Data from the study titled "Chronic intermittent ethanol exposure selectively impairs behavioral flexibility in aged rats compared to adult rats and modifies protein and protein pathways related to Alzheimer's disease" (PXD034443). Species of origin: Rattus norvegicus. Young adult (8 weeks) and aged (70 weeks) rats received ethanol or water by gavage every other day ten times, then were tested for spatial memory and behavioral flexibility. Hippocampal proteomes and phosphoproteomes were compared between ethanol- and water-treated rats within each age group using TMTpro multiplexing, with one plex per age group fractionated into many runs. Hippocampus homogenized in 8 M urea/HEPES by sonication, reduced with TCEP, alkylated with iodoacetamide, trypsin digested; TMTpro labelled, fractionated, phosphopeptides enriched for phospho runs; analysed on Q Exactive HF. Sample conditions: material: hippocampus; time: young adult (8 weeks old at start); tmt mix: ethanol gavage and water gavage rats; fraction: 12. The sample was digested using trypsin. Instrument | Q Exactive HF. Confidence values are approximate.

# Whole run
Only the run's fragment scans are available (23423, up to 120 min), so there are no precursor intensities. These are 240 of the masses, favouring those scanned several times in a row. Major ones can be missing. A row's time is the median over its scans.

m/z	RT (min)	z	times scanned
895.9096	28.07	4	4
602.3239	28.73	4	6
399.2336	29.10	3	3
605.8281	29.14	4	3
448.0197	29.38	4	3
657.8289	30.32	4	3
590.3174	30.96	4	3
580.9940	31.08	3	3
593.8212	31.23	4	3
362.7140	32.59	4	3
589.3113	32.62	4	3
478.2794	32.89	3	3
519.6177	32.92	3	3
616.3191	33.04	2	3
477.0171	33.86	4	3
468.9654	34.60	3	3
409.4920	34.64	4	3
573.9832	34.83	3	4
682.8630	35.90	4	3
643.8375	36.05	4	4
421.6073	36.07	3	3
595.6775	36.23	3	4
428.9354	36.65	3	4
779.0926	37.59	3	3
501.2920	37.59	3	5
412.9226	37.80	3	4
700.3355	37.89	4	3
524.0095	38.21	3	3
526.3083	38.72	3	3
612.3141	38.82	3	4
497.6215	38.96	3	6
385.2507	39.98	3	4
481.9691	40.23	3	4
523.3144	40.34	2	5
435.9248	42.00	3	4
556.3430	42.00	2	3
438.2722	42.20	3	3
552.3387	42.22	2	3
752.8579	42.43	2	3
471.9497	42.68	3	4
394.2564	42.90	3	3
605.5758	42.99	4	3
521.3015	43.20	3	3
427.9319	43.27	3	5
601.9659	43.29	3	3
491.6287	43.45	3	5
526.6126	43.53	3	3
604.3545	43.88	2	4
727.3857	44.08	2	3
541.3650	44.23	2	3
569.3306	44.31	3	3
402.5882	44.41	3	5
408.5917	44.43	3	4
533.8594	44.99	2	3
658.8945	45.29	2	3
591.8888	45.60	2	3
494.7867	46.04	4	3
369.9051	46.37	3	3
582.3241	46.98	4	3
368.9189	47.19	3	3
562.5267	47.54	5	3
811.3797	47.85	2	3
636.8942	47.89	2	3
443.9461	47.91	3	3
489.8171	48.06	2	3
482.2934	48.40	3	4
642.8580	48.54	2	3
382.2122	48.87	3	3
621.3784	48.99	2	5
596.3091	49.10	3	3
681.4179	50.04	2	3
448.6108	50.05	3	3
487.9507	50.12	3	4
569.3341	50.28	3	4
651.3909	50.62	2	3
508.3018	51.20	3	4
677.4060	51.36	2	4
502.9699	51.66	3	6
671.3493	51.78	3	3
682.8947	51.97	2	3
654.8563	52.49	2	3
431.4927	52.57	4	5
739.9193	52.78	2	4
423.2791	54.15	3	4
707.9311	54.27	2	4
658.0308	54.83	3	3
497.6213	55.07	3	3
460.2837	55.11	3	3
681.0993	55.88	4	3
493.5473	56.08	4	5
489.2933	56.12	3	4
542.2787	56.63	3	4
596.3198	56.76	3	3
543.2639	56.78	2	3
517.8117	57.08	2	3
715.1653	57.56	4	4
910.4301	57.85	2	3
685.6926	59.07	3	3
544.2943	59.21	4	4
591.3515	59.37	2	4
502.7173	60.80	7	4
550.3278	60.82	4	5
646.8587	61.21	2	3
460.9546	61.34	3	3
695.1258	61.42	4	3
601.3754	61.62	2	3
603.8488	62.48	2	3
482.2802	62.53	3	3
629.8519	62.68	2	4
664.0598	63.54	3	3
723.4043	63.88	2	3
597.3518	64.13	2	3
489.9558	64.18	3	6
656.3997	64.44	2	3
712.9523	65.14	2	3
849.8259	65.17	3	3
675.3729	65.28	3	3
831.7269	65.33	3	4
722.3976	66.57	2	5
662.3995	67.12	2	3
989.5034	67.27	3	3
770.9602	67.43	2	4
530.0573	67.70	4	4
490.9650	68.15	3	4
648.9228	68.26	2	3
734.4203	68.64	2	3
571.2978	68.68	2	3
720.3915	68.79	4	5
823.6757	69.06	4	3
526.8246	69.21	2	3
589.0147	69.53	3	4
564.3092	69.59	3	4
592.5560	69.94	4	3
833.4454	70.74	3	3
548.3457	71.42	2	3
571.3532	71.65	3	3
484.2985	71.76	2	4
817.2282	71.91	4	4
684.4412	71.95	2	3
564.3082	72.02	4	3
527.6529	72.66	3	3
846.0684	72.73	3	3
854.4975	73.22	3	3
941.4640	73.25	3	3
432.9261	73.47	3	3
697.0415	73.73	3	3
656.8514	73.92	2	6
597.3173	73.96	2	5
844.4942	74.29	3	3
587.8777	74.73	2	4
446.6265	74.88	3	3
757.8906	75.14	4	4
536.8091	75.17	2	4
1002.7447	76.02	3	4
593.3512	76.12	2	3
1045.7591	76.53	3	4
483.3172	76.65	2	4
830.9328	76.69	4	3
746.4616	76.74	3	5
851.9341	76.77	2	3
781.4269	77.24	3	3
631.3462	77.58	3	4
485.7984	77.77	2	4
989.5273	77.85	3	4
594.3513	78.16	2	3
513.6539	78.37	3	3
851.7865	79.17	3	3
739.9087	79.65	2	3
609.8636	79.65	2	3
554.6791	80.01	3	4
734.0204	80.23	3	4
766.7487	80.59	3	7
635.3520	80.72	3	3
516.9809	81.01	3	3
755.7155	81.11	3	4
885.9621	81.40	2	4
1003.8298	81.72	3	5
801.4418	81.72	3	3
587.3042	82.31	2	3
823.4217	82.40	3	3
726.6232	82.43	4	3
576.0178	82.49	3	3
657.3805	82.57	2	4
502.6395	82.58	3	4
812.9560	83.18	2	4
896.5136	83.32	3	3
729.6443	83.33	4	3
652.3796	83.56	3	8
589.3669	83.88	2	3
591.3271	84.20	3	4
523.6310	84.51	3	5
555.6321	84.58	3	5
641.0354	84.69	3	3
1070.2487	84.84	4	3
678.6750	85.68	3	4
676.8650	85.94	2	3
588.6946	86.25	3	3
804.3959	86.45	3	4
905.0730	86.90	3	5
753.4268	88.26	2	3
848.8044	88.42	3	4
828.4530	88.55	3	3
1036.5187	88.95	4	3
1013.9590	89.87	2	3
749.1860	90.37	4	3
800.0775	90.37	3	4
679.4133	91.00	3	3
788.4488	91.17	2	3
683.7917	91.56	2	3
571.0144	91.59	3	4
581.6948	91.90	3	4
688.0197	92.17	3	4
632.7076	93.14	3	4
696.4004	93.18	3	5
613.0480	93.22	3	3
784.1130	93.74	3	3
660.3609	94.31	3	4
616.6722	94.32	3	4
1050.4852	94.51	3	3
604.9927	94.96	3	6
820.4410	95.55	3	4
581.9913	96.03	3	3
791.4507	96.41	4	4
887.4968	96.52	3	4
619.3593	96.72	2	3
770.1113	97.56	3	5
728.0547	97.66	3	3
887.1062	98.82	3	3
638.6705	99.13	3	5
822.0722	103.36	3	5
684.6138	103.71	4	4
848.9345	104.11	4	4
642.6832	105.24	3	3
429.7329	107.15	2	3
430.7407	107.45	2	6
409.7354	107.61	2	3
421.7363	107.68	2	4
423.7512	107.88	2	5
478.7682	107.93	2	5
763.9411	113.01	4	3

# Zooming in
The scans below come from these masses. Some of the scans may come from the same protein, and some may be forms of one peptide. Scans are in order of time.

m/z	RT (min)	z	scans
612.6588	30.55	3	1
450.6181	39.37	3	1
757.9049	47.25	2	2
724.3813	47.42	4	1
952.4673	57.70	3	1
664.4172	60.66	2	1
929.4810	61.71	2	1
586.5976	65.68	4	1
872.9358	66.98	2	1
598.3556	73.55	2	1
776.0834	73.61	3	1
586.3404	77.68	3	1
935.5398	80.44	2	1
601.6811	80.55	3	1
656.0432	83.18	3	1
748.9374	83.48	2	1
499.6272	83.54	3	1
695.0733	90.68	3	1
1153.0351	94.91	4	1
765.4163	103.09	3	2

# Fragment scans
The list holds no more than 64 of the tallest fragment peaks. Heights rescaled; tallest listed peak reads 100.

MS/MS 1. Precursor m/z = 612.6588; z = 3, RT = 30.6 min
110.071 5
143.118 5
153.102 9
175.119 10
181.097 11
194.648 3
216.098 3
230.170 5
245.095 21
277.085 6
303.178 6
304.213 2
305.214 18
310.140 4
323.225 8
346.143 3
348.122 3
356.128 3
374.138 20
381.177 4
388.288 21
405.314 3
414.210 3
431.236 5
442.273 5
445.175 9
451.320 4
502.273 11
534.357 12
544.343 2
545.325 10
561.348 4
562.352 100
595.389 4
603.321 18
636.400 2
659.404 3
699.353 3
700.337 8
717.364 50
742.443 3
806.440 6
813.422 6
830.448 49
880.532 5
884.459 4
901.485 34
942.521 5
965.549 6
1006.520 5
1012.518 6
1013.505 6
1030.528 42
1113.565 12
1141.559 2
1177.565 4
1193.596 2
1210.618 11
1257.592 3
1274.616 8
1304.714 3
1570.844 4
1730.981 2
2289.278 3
Interpreted peaks: y1 +R (175.119) | y3 +GA (303.178) | y4 +Q (431.236) | y5 +A (502.273) | y6 +T (603.321) | y7 +N (717.364) | y8 +L (830.448) | y9 +A (901.485) | y10 +E (1030.528) | y11 +M[+15.9949] (1177.565) | y12 +P (1274.616) | b2 +[+304.2071]-KE (562.352) | b3 +P (659.404) | b4 +M[+15.9949] (806.440) | b6 +EA (1006.520) | y4-NH3 (414.210) | y7-H2O (699.353) | y7-NH3 (700.337) | y8-NH3 (813.422) | y9-NH3 (884.459) | y10-H2O (1012.518) | y10-NH3 (1013.505) | y11-CH4SO (1113.565) | y12-CH4SO (1210.618) | y12-NH3 (1257.592) | b2-H2O (544.343) | b2-NH3 (545.325) | b4-CH4SO (742.443) | b6-CH4SO (942.521) | a1 (405.314) | a2 (534.357) | internal NT (216.098) | internal PM[+15.9949] (245.095) | internal M[+15.9949]E (277.085) | internal M[+15.9949]EA (348.122) | internal EPM[+15.9949]-H2O (356.128) | internal EPM[+15.9949] (374.138) | internal PM[+15.9949]EA (445.175) | cleaved tag (305.214)
What it could be:
- [+304.2071]-KEPM[+15.9949]EALNTAQGAR: 70%
- K[+304.2071]EPM[+15.9949]EALNTAQGAR: 30%
The peaks do not settle the modification site.
Source protein: RGD1563224 protein (Tmem65, A1L1L9)

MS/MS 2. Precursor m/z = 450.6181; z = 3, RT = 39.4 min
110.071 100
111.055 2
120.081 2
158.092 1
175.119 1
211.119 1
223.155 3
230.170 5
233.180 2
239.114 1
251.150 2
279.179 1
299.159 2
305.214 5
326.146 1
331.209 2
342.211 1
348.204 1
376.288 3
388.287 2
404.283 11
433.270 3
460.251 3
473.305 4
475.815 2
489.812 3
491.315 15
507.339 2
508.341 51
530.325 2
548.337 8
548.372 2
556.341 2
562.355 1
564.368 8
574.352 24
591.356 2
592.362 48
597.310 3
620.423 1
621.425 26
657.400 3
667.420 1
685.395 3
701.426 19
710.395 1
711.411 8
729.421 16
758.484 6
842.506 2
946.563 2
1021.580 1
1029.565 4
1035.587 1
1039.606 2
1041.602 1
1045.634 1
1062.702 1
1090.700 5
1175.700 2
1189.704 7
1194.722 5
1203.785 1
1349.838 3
Interpreted peaks: y2 +GK[+304.2071] (508.341) | y3 +L (621.425) | y4 +H (758.484) | y6 +ST (946.563) | b1 +[+304.2071]-V (404.283) | b2 +S (491.315) | b3 +T (592.362) | b4 +H (729.421) | b5 +L (842.506) | b2-H2O (473.305) | b3-H2O (574.352) | b4-H2O (711.411) | a1 (376.288) | a3 (564.368) | a4 (701.426) | precursor (1349.838) | internal TH-CO (211.119) | internal HL-CO (223.155) | internal TH (239.114) | internal HL (251.150) | internal STH (326.146) | imm(H) (110.071) | cleaved tag (305.214)
What it could be:
- [+304.2071]-VSTHLGK[+304.2071]: 99%
Source protein: RGD1563224 protein (Tmem65, A1L1L9)
Likely interfering peptide: [+304.2071]-GLRPHLLIHEGVR [z=4] - y1 (175.119) | y3 (331.209) | y4 (460.251) | y5 (597.310) | y6 (710.395)

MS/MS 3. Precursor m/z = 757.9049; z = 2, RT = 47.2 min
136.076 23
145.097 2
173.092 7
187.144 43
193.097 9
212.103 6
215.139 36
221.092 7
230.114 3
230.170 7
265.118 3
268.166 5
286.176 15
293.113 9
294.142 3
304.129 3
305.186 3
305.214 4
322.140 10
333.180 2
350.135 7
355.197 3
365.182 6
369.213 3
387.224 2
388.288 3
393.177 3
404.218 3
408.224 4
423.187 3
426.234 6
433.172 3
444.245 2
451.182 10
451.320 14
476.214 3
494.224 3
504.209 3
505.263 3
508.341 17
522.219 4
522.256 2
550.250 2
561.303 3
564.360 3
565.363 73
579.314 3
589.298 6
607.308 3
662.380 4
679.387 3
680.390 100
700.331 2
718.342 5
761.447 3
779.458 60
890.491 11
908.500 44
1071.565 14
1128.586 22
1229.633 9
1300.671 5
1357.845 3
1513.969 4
Interpreted peaks: y1 +K[+304.2071] (451.320) | y2 +G (508.341) | y3 +G (565.363) | y4 +D (680.390) | y5 +V (779.458) | y6 +E (908.500) | y7 +Y (1071.565) | y8 +G (1128.586) | y9 +T (1229.633) | y10 +A (1300.671) | b2 +TL (215.139) | b3 +A (286.176) | b4 +T (387.224) | b5 +G (444.245) | b6 +Y (607.308) | y4-H2O (662.380) | y5-H2O (761.447) | y6-H2O (890.491) | b3-H2O (268.166) | b4-H2O (369.213) | b5-H2O (426.234) | b6-H2O (589.298) | b7-H2O (718.342) | a2 (187.144) | a6 (579.314) | internal AT-CO (145.097) | internal AT (173.092) | internal GY-CO (193.097) | internal ATG-H2O (212.103) | internal GY (221.092) | internal ATG (230.114) | internal YE-CO (265.118) | internal YE (293.113) | internal TGY-H2O (304.129) | internal TGY (322.140) | internal GYE (350.135) | internal ATGY (393.177) | internal TGYE (451.182) | imm(Y) (136.076) | cleaved tag (305.214)
What it could be:
- TLATGYEVDGGK[+304.2071]: 99%
Source protein: Dmx-like 2 (Dmxl2, F1M3W5)

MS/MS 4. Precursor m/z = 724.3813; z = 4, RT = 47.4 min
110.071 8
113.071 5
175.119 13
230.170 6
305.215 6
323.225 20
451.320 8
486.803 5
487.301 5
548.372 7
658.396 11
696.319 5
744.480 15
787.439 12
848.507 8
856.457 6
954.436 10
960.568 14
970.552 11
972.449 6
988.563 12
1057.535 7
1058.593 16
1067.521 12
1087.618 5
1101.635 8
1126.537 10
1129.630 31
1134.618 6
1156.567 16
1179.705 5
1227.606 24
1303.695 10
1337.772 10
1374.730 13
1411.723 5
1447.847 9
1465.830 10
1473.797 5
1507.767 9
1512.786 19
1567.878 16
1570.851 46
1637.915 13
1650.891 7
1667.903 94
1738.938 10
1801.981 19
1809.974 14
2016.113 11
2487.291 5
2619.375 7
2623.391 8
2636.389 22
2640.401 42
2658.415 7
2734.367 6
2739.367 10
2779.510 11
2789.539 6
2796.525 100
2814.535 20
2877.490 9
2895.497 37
Interpreted peaks: y1 +R (175.119) | y3 +K[+304.2071]H (744.480) | y5^2 +ID (486.803) | y6 +D (1087.618) | y8 +SE (1303.695) | y9 +A (1374.730) | y10 +V (1473.797) | y11 +P (1570.851) | y12 +P (1667.903) | y13 +A (1738.938) | y14 +A (1809.974) | b5 (972.449) | b7 +IA (1156.567) | b8 +A (1227.606) | y12-NH3 (1650.891) | b3-H3PO4 (658.396) | b4-H3PO4 (787.439) | b5-H2O (954.436) | b6-H2O (1067.521) | b7-H3PO4 (1058.593) | b8-H3PO4 (1129.630) | imm(H) (110.071) | cleaved tag (305.215) | y5^2+i (487.301)
What it could be:
- [+304.2071]-RQS[+79.9663]ESIAAPPVASEDIDK[+304.2071]HR: 65%
Source protein: Dmx-like 2 (Dmxl2, F1M3W5), if the peptide is right

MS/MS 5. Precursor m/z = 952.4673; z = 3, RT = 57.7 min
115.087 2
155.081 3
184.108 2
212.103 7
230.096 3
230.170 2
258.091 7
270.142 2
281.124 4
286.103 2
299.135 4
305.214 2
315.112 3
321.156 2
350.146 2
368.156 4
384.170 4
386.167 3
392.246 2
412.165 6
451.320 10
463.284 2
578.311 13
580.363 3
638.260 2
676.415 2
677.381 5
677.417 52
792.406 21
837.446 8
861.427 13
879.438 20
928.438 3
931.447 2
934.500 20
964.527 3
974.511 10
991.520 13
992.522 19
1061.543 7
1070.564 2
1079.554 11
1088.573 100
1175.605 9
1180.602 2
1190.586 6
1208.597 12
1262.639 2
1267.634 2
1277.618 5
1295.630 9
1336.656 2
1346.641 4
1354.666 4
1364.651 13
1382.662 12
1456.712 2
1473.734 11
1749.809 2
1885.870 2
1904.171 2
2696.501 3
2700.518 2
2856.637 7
Interpreted peaks: y1 +K[+304.2071] (451.320) | y2 +E (580.363) | y3 +P (677.417) | y4 +C[+57.0215] (837.446) | y5 +P (934.500) | y6 +G (991.520) | y7 +P (1088.573) | y8 +S (1175.605) | y9 +S (1262.639) | y11 +PN (1473.734) | b1 +[+304.2071]-S (392.246) | b2 +A (463.284) | b3 +D (578.311) | b4 +V (677.381) | b5 +D (792.406) | b6 +S (879.438) | b7 +L (992.522) | b8 +S (1079.554) | b9 +E (1208.597) | b10 +S (1295.630) | b11 +S (1382.662) | y7-H2O (1070.564) | y11-NH3 (1456.712) | b6-H2O (861.427) | b7-H2O (974.511) | b8-H2O (1061.543) | b9-H2O (1190.586) | b10-H2O (1277.618) | b11-H2O (1364.651) | b15-H2O (1749.809) | a7 (964.527) | a9 (1180.602) | a10 (1267.634) | a11 (1354.666) | internal PG (155.081) | internal PN-CO (184.108) | internal PN (212.103) | internal PC[+57.0215]-CO (230.096) | internal PC[+57.0215] (258.091) | internal SPN-H2O (281.124) | internal SPN (299.135) | internal GPC[+57.0215] (315.112) | internal SSPN (386.167) | internal PGPC[+57.0215] (412.165) | internal PGPC[+57.0215]PE (638.260) | cleaved tag (305.214)
What it could be:
- [+304.2071]-SADVDSLSESSPNSSPGPC[+57.0215]PEK[+304.2071]: 99%
Source protein: RGD1565232 (Predicted) (Enho, A6IIW2)

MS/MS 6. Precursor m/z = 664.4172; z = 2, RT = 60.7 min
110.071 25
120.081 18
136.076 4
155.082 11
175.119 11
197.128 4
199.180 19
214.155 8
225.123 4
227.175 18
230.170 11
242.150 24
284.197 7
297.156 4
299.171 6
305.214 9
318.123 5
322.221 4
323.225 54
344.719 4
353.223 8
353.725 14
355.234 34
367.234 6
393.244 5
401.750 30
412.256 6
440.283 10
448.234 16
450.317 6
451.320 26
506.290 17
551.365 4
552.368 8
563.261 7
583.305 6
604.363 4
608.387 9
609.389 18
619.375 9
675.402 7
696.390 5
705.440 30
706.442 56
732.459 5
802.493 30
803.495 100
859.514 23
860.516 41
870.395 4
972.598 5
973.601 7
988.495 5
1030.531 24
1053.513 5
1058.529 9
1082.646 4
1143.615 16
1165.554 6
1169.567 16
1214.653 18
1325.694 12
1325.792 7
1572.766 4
Interpreted peaks: no ion series assigned
What it could be: none found

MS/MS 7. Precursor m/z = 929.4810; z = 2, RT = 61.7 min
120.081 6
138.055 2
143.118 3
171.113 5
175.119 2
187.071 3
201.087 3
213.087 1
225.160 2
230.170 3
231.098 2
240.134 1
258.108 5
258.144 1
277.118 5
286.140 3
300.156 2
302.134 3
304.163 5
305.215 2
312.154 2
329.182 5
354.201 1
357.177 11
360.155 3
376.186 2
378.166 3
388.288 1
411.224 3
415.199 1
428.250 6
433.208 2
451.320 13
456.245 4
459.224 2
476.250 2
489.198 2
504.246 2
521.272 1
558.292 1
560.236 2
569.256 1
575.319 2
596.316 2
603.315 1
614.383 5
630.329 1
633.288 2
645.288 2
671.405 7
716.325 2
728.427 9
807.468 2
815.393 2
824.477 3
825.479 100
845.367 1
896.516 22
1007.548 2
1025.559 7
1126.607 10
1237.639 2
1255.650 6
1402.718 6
Interpreted peaks: y1 +K[+304.2071] (451.320) | y2 +Y (614.383) | y3 +G (671.405) | y4 +G (728.427) | y5 +P (825.479) | y6 +A (896.516) | y7 +E (1025.559) | y8 +T (1126.607) | y9 +E (1255.650) | y10 +F (1402.718) | b2 +VA (171.113) | b3 +E (300.156) | b4 +G (357.177) | b5 +V (456.245) | b6 +F (603.315) | y7-H2O (1007.548) | y9-H2O (1237.639) | b8-H2O (815.393) | a2 (143.118) | a4 (329.182) | a5 (428.250) | a6 (575.319) | internal EG (187.071) | internal AE (201.087) | internal ET-H2O (213.087) | internal ET (231.098) | internal AEG (258.108) | internal FE (277.118) | internal EGV (286.140) | internal TEA (302.134) | internal FET-H2O (360.155) | internal VFE (376.186) | internal FET (378.166) | internal EGVF (433.208) | imm(F) (120.081) | cleaved tag (305.215)
What it could be:
- VAEGVFETEAPGGYK[+304.2071]: 99%
Source protein: Glyoxalase domain-containing protein 4 (Glod4, Q5I0D1)

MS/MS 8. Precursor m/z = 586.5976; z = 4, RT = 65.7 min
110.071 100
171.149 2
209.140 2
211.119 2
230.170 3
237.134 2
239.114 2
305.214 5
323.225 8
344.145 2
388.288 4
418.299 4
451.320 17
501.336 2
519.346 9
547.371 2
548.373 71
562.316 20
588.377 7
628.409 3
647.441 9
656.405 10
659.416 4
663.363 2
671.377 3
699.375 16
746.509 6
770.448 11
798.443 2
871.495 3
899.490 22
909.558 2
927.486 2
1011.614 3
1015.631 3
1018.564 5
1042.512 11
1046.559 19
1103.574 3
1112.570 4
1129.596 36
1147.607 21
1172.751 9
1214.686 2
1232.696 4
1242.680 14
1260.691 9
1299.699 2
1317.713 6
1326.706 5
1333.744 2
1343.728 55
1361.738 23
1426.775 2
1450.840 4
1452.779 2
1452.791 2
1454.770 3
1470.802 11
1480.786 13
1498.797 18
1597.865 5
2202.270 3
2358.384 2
Interpreted peaks: y1 +K[+304.2071] (451.320) | y2 +P (548.373) | y3 +V (647.441) | y4 +V (746.509) | b1 +[+304.2071]-L (418.299) | b2 +T (519.346) | b3 +H (656.405) | b4 +N (770.448) | b5 +E (899.490) | b6 +F (1046.559) | b7 +T (1147.607) | b8 +I (1260.691) | b9 +T (1361.738) | b10 +H (1498.797) | b11 +V (1597.865) | b2-H2O (501.336) | b7-H2O (1129.596) | b8-H2O (1242.680) | b9-H2O (1343.728) | b10-H2O (1480.786) | a3 (628.409) | a5 (871.495) | a6 (1018.564) | a8 (1232.696) | a9 (1333.744) | a10 (1470.802) | internal HV-CO (209.140) | internal TH-CO (211.119) | internal HV (237.134) | internal TH (239.114) | imm(H) (110.071) | cleaved tag (305.214)
What it could be:
- [+304.2071]-LTHNEFTITHVVVPK[+304.2071]: 99%
Source protein: AMSH-like protease (Stambpl1, M0RA63)

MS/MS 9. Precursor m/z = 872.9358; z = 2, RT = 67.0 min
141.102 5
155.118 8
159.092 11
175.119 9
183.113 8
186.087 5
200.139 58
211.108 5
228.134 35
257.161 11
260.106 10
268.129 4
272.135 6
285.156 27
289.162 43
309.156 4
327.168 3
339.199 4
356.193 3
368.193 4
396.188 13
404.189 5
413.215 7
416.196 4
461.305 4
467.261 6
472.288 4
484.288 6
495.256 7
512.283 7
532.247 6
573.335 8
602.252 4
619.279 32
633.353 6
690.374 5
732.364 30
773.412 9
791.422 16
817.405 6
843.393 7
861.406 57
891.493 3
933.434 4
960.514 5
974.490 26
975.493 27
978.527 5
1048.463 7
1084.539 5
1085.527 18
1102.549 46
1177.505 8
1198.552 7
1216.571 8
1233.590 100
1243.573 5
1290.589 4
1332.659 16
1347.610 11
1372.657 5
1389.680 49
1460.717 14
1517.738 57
Interpreted peaks: y1 +R (175.119) | y2 +N (289.162) | y3 +D (404.189) | y4 +Q (532.247) | y5 +S (619.279) | y6 +I (732.364) | y7 +E (861.406) | y8 +I (974.490) | y9 +Q (1102.549) | y10 +M (1233.590) | y11 +V (1332.659) | y12 +G (1389.680) | y13 +A (1460.717) | y14 +G (1517.738) | b2 +NI (228.134) | b3 +G (285.156) | b4 +A (356.193) | b5 +G (413.215) | b6 +V (512.283) | y2-NH3 (272.135) | y5-NH3 (602.252) | y7-H2O (843.393) | y9-H2O (1084.539) | y9-NH3 (1085.527) | y10-NH3 (1216.571) | y12-NH3 (1372.657) | b2-NH3 (211.108) | b3-NH3 (268.129) | b5-NH3 (396.188) | b6-NH3 (495.256) | a2 (200.139) | a3 (257.161) | a6 (484.288) | internal GAG (186.087) | internal MQ (260.106) | internal GVMQ (416.196) | y8+i (975.493)
What it could be:
- NIGAGVMQIEISQDNR: 99%
Source protein: Dmx-like 2 (Dmxl2, F1M3W5)

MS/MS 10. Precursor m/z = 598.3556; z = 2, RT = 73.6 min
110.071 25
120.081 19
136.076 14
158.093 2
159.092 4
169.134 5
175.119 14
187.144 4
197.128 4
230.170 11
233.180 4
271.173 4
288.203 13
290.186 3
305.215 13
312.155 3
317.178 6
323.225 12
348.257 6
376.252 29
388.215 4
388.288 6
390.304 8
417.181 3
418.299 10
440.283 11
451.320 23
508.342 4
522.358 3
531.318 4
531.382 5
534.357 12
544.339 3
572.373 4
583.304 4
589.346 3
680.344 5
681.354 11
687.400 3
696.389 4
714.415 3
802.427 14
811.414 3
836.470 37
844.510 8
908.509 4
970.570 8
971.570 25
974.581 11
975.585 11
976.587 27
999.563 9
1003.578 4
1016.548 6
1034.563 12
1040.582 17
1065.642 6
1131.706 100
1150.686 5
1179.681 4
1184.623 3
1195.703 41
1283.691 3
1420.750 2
Interpreted peaks: y1 +R (175.119) | y2 +L (288.203) | b1 +[+304.2071]-I (418.299) | b2 +L (531.382) | b5 +M[+15.9949]TE (908.509) | y1-NH3 (158.093) | y2-NH3 (271.173) | y6-CH4SO (714.415) | b5-CH4SO (844.510) | b6-H2O (1003.578) | a1 (390.304) | precursor-H2O^2 (589.346) | precursor (1195.703) | cleaved tag (305.215)
What it could be:
- [+304.2071]-ILM[+15.9949]TELR: 90%
Source protein: Dmx-like 2 (Dmxl2, F1M3W5)

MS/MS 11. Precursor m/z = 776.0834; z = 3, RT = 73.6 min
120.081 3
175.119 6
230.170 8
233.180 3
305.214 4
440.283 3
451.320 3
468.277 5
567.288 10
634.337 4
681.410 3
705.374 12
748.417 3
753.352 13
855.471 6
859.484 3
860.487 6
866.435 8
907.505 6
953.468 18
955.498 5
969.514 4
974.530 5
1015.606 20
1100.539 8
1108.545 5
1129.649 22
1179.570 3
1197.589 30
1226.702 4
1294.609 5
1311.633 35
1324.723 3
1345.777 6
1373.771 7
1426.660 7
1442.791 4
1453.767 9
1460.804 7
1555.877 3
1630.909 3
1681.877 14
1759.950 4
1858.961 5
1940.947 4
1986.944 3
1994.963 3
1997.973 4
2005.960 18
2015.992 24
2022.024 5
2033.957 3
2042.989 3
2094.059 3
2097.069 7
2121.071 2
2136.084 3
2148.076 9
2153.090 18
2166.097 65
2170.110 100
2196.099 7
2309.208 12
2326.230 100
Interpreted peaks: y1 +R (175.119) | y5 (567.288) | y7 +GE (753.352) | y8 +L (866.435) | y9 +S (953.468) | y10 +F (1100.539) | y11 +P (1197.589) | y12 +N (1311.633) | y13 +D (1426.660) | y14 +K[+304.2071] (1858.961) | b1 +[+304.2071]-Y (468.277) | b3 +K[+304.2071]D (1015.606) | b4 +N (1129.649) | b5 +P (1226.702) | b6 +F (1373.771) | b7 +S (1460.804) | b9 +LG (1630.909) | b10 +E (1759.950) | y11-H2O (1179.570) | y12-NH3 (1294.609) | b7-H2O (1442.791) | b8-H2O (1555.877) | a1 (440.283) | a6 (1345.777) | precursor (2326.230) | imm(F) (120.081) | cleaved tag (305.214)
What it could be:
- [+304.2071]-YK[+304.2071]DNPFSLGETFGSR: 99%
Source protein: ADP-ribosylation factor GTPase-activating protein 2 (Arfgap2, Q3MID3)

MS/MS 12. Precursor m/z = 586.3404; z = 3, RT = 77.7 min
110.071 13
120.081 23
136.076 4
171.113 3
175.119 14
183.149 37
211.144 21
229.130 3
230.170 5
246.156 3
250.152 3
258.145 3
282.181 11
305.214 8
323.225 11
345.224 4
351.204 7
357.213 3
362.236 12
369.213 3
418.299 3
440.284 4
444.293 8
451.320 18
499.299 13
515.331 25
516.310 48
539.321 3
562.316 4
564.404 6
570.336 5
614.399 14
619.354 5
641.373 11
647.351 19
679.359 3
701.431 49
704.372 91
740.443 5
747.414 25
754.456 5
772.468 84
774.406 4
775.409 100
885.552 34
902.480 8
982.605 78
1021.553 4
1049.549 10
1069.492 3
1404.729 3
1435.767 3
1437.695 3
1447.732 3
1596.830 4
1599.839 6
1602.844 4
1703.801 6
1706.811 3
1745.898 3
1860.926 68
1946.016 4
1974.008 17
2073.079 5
Interpreted peaks: y1 +R (175.119) | y2 +A (246.156) | y3 +V (345.224) | y4 +V (444.293) | y5 +A (515.331) | y6 +V (614.399) | y7 +S (701.431) | y8 +A (772.468) | y9 +L (885.552) | y10 +P (982.605) | b1 +[+304.2071]-G (362.236) | b3 +PG (516.310) | b4 +M (647.351) | b5 +G (704.372) | b6 +A (775.409) | y2-NH3 (229.130) | y8-H2O (754.456) | a4 (619.354) | a6 (747.414) | internal VA (171.113) | internal PL-CO (183.149) | internal PL (211.144) | internal ASV (258.145) | internal APL (282.181) | internal SVAV (357.213) | internal PLAS (369.213) | internal PLASVA (539.321) | cleaved tag (305.214)
What it could be:
- [+304.2071]-GPGMGAPLASVAVVAR: 99%
Source protein: tRNA N6-adenosine threonylcarbamoyltransferase (Osgep, Q9WVS2)

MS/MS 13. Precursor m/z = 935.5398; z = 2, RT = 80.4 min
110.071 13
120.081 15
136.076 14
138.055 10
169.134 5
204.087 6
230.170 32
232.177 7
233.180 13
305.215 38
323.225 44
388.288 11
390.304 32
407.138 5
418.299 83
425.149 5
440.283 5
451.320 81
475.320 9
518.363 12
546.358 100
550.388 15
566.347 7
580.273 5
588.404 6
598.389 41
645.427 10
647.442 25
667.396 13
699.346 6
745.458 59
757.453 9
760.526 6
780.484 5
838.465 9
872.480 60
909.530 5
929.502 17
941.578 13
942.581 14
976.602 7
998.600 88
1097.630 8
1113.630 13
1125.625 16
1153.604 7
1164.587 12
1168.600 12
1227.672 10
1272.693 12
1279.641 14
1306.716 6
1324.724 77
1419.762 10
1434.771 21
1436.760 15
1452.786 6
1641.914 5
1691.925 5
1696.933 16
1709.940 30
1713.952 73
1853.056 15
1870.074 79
Interpreted peaks: y1 +K[+304.2071] (451.320) | y2 +F (598.389) | y3 +F (745.458) | y5 +PV (941.578) | y6 +G (998.600) | y7 +D (1113.630) | y8 +N (1227.672) | y9 +P (1324.724) | y10 +Q (1452.786) | b1 +[+304.2071]-I (418.299) | b2 +Q (546.358) | b4 +PN (757.453) | b5 +D (872.480) | b6 +G (929.502) | b8 +PV (1125.625) | b9 +F (1272.693) | b10 +F (1419.762) | y9-H2O (1306.716) | y10-H2O (1434.771) | a1 (390.304) | a2 (518.363) | a8 (1097.630) | precursor (1870.074) | internal PNDGPV (580.273) | imm(F) (120.081) | cleaved tag (305.215) | y5+i (942.581)
What it could be:
- [+304.2071]-IQPNDGPVFFK[+304.2071]: 99%
Source protein: CB1 cannabinoid receptor-interacting protein 1 (Cnrip1, Q5M7A7)

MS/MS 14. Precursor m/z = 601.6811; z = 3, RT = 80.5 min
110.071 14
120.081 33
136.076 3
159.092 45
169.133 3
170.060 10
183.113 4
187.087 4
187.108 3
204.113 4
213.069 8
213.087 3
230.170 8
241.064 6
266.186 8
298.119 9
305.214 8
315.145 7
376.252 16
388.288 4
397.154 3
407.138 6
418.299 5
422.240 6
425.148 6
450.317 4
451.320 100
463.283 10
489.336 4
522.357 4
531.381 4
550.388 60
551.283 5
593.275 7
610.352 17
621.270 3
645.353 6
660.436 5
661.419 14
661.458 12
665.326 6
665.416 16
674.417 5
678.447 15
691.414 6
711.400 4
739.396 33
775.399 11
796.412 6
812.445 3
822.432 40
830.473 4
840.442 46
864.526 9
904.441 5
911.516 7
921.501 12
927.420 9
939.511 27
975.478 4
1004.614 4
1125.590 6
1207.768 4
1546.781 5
Interpreted peaks: y1 +K[+304.2071] (451.320) | y2 +V (550.388) | y3 +Q (678.447) | y4 +W (864.526) | b2 +[+304.2071]-GT (463.283) | b3 +F (610.352) | b4 +E (739.396) | b5 +T (840.442) | b6 +V (939.511) | b7 +W (1125.590) | y3-H2O (660.436) | y3-NH3 (661.419) | b5-H2O (822.432) | b6-H2O (921.501) | a4 (711.400) | a5 (812.445) | a6 (911.516) | internal WQ (315.145) | imm(F) (120.081) | imm(W) (159.092) | cleaved tag (305.214)
What it could be:
- [+304.2071]-GTFETVWQVK[+304.2071]: 99%
Source protein: CB1 cannabinoid receptor-interacting protein 1 (Cnrip1, Q5M7A7)

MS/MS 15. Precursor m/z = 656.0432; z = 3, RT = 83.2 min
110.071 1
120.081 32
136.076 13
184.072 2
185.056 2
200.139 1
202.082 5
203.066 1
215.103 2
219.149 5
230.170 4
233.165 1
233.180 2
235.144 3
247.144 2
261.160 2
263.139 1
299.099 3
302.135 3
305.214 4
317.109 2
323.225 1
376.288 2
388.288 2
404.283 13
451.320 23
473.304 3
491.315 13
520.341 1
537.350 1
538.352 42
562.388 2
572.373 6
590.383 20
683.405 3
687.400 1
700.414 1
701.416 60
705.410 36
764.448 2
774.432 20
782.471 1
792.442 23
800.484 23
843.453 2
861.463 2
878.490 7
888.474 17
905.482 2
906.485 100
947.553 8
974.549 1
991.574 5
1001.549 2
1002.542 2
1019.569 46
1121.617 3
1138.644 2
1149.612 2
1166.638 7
Interpreted peaks: y1 +K[+304.2071] (451.320) | y2 +S (538.352) | y3 +Y (701.416) | y4 +V (800.484) | y5 +F (947.553) | b1 +[+304.2071]-V (404.283) | b2 +S (491.315) | b3 +V (590.383) | b4 +D (705.410) | b5 +S (792.442) | b6 +N (906.485) | b7 +L (1019.569) | b8 +F (1166.638) | y2-H2O (520.341) | y3-H2O (683.405) | y4-H2O (782.471) | b2-H2O (473.304) | b3-H2O (572.373) | b4-H2O (687.400) | b5-H2O (774.432) | b6-H2O (888.474) | b7-H2O (1001.549) | b7-NH3 (1002.542) | b8-NH3 (1149.612) | a1 (376.288) | a3 (562.388) | a5 (764.448) | a6 (878.490) | a7 (991.574) | a8 (1138.644) | internal SN-H2O (184.072) | internal DS-H2O (185.056) | internal SN (202.082) | internal DS (203.066) | internal VD (215.103) | internal FV-CO (219.149) | internal LF-CO (233.165) | internal VY-CO (235.144) | internal FV (247.144) | internal LF (261.160) | internal VY (263.139) | internal DSN-H2O (299.099) | internal SVD (302.135) | internal DSN (317.109) | imm(F) (120.081) | imm(Y) (136.076) | cleaved tag (305.214)
What it could be:
- [+304.2071]-VSVDSNLFVYSK[+304.2071]: 99%
Source protein: Dmx-like 2 (Dmxl2, F1M3W5)

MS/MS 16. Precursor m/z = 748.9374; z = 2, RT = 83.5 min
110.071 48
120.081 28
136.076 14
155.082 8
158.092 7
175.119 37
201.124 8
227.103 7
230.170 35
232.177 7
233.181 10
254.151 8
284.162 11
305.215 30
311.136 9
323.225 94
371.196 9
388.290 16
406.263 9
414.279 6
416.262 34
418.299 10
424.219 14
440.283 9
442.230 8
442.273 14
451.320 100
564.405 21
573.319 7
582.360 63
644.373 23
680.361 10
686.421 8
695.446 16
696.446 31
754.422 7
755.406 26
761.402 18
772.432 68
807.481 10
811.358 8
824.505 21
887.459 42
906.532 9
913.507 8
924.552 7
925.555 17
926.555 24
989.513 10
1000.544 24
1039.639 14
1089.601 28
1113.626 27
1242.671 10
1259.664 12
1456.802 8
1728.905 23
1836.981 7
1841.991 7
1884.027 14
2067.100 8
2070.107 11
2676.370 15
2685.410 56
Interpreted peaks: y1 +K[+304.2071] (451.320) | y2 +M (582.360) | y3 +L (695.446) | y5 +TQ (924.552) | b6 (573.319) | b3-H2O (284.162) | b4-H2O (371.196) | b5-H2O (442.230) | cleaved tag (305.215)
What it could be:
- TSLSALTQLMK[+304.2071]: 80%
Source protein: Syntaxin binding protein 3 (Stxbp3, Q99PV2), if the peptide is right

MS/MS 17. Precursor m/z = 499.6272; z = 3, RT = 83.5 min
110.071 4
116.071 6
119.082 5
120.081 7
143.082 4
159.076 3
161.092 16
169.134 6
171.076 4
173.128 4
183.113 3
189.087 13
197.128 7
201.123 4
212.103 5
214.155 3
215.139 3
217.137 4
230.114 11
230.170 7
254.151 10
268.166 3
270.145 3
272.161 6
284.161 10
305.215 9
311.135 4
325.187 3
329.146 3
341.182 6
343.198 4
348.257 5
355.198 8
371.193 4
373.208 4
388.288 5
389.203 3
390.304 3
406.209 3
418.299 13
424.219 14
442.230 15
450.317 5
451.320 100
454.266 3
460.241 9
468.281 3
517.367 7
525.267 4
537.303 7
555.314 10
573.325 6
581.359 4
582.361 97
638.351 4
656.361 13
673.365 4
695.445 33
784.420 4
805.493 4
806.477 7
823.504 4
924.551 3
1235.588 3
Interpreted peaks: y1 +K[+304.2071] (451.320) | y2 +M (582.361) | y3 +L (695.445) | y4 +Q (823.504) | y5 +T (924.551) | b2 +TS (189.087) | b4 +LS (389.203) | b5 +A (460.241) | b6 +L (573.325) | y4-H2O (805.493) | y4-NH3 (806.477) | y5-NH3^2 (454.266) | b2-H2O (171.076) | b3-H2O (284.161) | b4-H2O (371.193) | b5-H2O (442.230) | b6-H2O (555.314) | b7-H2O (656.361) | b8-H2O (784.420) | a2 (161.092) | internal SA (159.076) | internal SL-CO (173.128) | internal SL-H2O (183.113) | internal LT-H2O (197.128) | internal SL (201.123) | internal TQ-H2O (212.103) | internal LT (215.139) | internal TQ (230.114) | internal LSA-H2O (254.151) | internal LSA (272.161) | internal LTQ-H2O (325.187) | internal LTQ (343.198) | internal SALT (373.208) | cleaved tag (305.215)
What it could be:
- TSLSALTQLMK[+304.2071]: 99%
Source protein: Syntaxin binding protein 3 (Stxbp3, Q99PV2)

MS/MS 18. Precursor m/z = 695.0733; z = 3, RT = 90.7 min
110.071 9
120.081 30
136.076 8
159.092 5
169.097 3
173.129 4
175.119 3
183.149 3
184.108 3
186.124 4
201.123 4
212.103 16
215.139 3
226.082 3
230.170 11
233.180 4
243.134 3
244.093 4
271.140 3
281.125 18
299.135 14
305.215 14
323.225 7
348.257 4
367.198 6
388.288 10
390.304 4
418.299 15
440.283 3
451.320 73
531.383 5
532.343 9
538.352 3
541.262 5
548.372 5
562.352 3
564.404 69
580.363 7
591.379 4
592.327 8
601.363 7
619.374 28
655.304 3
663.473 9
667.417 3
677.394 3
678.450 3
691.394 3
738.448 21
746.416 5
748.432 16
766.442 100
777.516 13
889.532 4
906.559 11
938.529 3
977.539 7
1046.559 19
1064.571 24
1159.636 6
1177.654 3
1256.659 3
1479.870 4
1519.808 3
Interpreted peaks: y1 +K[+304.2071] (451.320) | y2 +L (564.404) | y3 +V (663.473) | y4 +N (777.516) | y5 +E (906.559) | b1 +[+304.2071]-L (418.299) | b2 +N (532.343) | b3 +S (619.374) | b4 +F (766.442) | b6 +PN (977.539) | b7 +S (1064.571) | b8 +I (1177.654) | b11 +ENV (1519.808) | y5-NH3 (889.532) | b3-H2O (601.363) | b4-H2O (748.432) | b7-H2O (1046.559) | b8-H2O (1159.636) | a1 (390.304) | a3 (591.379) | a4 (738.448) | internal SI-CO (173.129) | internal PN-CO (184.108) | internal SI (201.123) | internal PN (212.103) | internal IE-CO (215.139) | internal EN-H2O (226.082) | internal IE (243.134) | internal EN (244.093) | internal PNS-H2O (281.125) | internal PNS (299.135) | internal PNSIE (541.262) | internal PNSIEN (655.304) | imm(F) (120.081) | cleaved tag (305.215)
What it could be:
- [+304.2071]-LNSFPNSIENVLK[+304.2071]: 99%
Source protein: Proteasome activator complex subunit 4 (Psme4, A6JQD1)

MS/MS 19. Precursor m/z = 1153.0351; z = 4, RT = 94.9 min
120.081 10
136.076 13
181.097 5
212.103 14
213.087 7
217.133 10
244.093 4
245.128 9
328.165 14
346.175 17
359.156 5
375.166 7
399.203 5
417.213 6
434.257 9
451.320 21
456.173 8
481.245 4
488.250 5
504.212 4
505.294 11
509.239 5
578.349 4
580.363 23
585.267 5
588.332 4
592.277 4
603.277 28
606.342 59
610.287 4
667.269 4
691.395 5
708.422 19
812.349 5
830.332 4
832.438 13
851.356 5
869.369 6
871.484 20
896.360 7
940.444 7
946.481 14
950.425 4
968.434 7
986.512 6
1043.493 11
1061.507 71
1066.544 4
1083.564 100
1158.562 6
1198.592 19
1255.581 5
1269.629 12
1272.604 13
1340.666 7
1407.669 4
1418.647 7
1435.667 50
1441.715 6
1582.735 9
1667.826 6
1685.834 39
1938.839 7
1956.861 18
Interpreted peaks: y1 +K[+304.2071] (451.320) | y2 +E (580.363) | y3 +Q (708.422) | y4 +Y (871.484) | y5 +D (986.512) | y6 +P (1083.564) | y7 +D (1198.592) | y8 +A (1269.629) | y9 +A (1340.666) | y10 +T (1441.715) | y12 +PF (1685.834) | b1 +[+304.2071]-E (434.257) | b2 +A (505.294) | b3 +T (606.342) | b5 +PE (832.438) | b6 +N (946.481) | b7 +D (1061.507) | b8 +P (1158.562) | b9 +N (1272.604) | b10 +Y (1435.667) | b11 +F (1582.735) | b14 +MNE (1956.861) | y3-NH3 (691.395) | y6-NH3 (1066.544) | y12-H2O (1667.826) | b3-H2O (588.332) | b7-H2O (1043.493) | b9-NH3 (1255.581) | b10-NH3 (1418.647) | b14-H2O (1938.839) | a3 (578.349) | a10 (1407.669) | internal PN (212.103) | internal DP (213.087) | internal PF-CO (217.133) | internal EN (244.093) | internal PF (245.128) | internal PTF-H2O (328.165) | internal PTF (346.175) | internal SDGV (359.156) | internal PNY (375.166) | internal PFTA (417.213) | internal PEND (456.173) | internal PFTAA (488.250) | internal PDYQ (504.212) | internal PTFY (509.239) | internal PFTAAD (603.277) | internal PTFYT (610.287) | internal PENDPN (667.269) | imm(F) (120.081) | imm(Y) (136.076)
What it could be:
- [+304.2071]-EATPENDPNYFMNEPTFYTSDGVPFTAADPDYQEK[+304.2071]: 99%
Source protein: Polyadenylate-binding protein-interacting protein 1 (Paip1, A0A0G2JVP5)

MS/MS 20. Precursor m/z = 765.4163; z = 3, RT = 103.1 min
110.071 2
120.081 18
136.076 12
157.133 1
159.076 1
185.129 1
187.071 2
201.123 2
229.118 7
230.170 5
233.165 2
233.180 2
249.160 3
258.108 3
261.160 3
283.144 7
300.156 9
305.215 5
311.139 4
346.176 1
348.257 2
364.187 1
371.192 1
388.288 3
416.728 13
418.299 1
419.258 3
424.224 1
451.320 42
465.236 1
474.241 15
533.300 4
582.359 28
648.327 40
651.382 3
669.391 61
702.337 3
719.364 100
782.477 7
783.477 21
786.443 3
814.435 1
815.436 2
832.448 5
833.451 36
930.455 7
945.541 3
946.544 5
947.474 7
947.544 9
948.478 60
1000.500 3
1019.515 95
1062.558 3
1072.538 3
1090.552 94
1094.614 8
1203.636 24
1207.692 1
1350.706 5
Interpreted peaks: y1 +K[+304.2071] (451.320) | y2 +M (582.359) | y3 +S (669.391) | y4 +L (782.477) | y5 +Y (945.541) | b1 +[+304.2071]-N (419.258) | b2 +N (533.300) | b3 +D (648.327) | b4 +A (719.364) | b5 +L (832.448) | b6 +D (947.474) | y3-H2O (651.382) | b4-NH3 (702.337) | b5-H2O (814.435) | b6-NH3 (930.455) | b7-H2O (1000.500) | internal AL-CO (157.133) | internal DA-CO (159.076) | internal AL (185.129) | internal DA (187.071) | internal LS (201.123) | internal LD (229.118) | internal LF-CO (233.165) | internal DAA (258.108) | internal LF (261.160) | internal FY-CO (283.144) | internal DAL (300.156) | internal FY (311.139) | internal YLS-H2O (346.176) | internal YLS (364.187) | internal ALDA (371.192) | internal LFY (424.224) | imm(F) (120.081) | imm(Y) (136.076) | cleaved tag (305.215)
What it could be:
- [+304.2071]-NNDALDAALFYLSMK[+304.2071]: 99%
Source protein: Dmx-like 2 (Dmxl2, F1M3W5)

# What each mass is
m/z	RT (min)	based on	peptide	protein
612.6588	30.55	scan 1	[+304.2071]-KEPM[+15.9949]EALNTAQGAR (site uncertain)	Tmem65
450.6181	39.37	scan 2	[+304.2071]-VSTHLGK[+304.2071]	Tmem65
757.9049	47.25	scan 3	TLATGYEVDGGK[+304.2071]	Dmxl2
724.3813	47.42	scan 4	[+304.2071]-RQS[+79.9663]ESIAAPPVASEDIDK[+304.2071]HR (uncertain)	Dmxl2, if the peptide is right
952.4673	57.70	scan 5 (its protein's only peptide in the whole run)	[+304.2071]-SADVDSLSESSPNSSPGPC[+57.0215]PEK[+304.2071]	Enho (rests on one peptide)
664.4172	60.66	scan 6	unknown	-
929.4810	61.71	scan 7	VAEGVFETEAPGGYK[+304.2071]	Glod4
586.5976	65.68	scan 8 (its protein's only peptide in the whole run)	[+304.2071]-LTHNEFTITHVVVPK[+304.2071]	Stambpl1 (rests on one peptide)
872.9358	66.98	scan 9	NIGAGVMQIEISQDNR	Dmxl2
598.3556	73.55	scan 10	[+304.2071]-ILM[+15.9949]TELR	Dmxl2
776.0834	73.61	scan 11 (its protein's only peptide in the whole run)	[+304.2071]-YK[+304.2071]DNPFSLGETFGSR	Arfgap2 (rests on one peptide)
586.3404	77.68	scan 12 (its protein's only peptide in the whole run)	[+304.2071]-GPGMGAPLASVAVVAR	Osgep (rests on one peptide)
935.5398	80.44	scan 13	[+304.2071]-IQPNDGPVFFK[+304.2071]	Cnrip1
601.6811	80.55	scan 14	[+304.2071]-GTFETVWQVK[+304.2071]	Cnrip1
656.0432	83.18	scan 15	[+304.2071]-VSVDSNLFVYSK[+304.2071]	Dmxl2
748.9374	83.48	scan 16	TSLSALTQLMK[+304.2071] (uncertain)	Stxbp3, if the peptide is right
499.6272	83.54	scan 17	TSLSALTQLMK[+304.2071]	Stxbp3
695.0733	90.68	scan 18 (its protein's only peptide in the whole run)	[+304.2071]-LNSFPNSIENVLK[+304.2071]	Psme4 (rests on one peptide)
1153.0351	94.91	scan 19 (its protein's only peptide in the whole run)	[+304.2071]-EATPENDPNYFMNEPTFYTSDGVPFTAADPDYQEK[+304.2071]	Paip1 (rests on one peptide)
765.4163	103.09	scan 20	[+304.2071]-NNDALDAALFYLSMK[+304.2071]	Dmxl2

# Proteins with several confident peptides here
- Scans 1 and 2: 2 peptides of RGD1563224 protein (Tmem65, A1L1L9). These scans cover residues 54-67 and 224-230 of its 261 residues.
- Scans 3, 9, 10, 15 and 20: 5 peptides of Dmx-like 2 (Dmxl2, F1M3W5). These scans cover residues 1141-1152, 1661-1675, 2047-2065 and 3012-3027 of its 3056 residues. Scan 4 may belong here too.
- Scans 13 and 14: 2 peptides of CB1 cannabinoid receptor-interacting protein 1 (Cnrip1, Q5M7A7). These scans cover residues 16-26 and 115-124 of its 164 residues.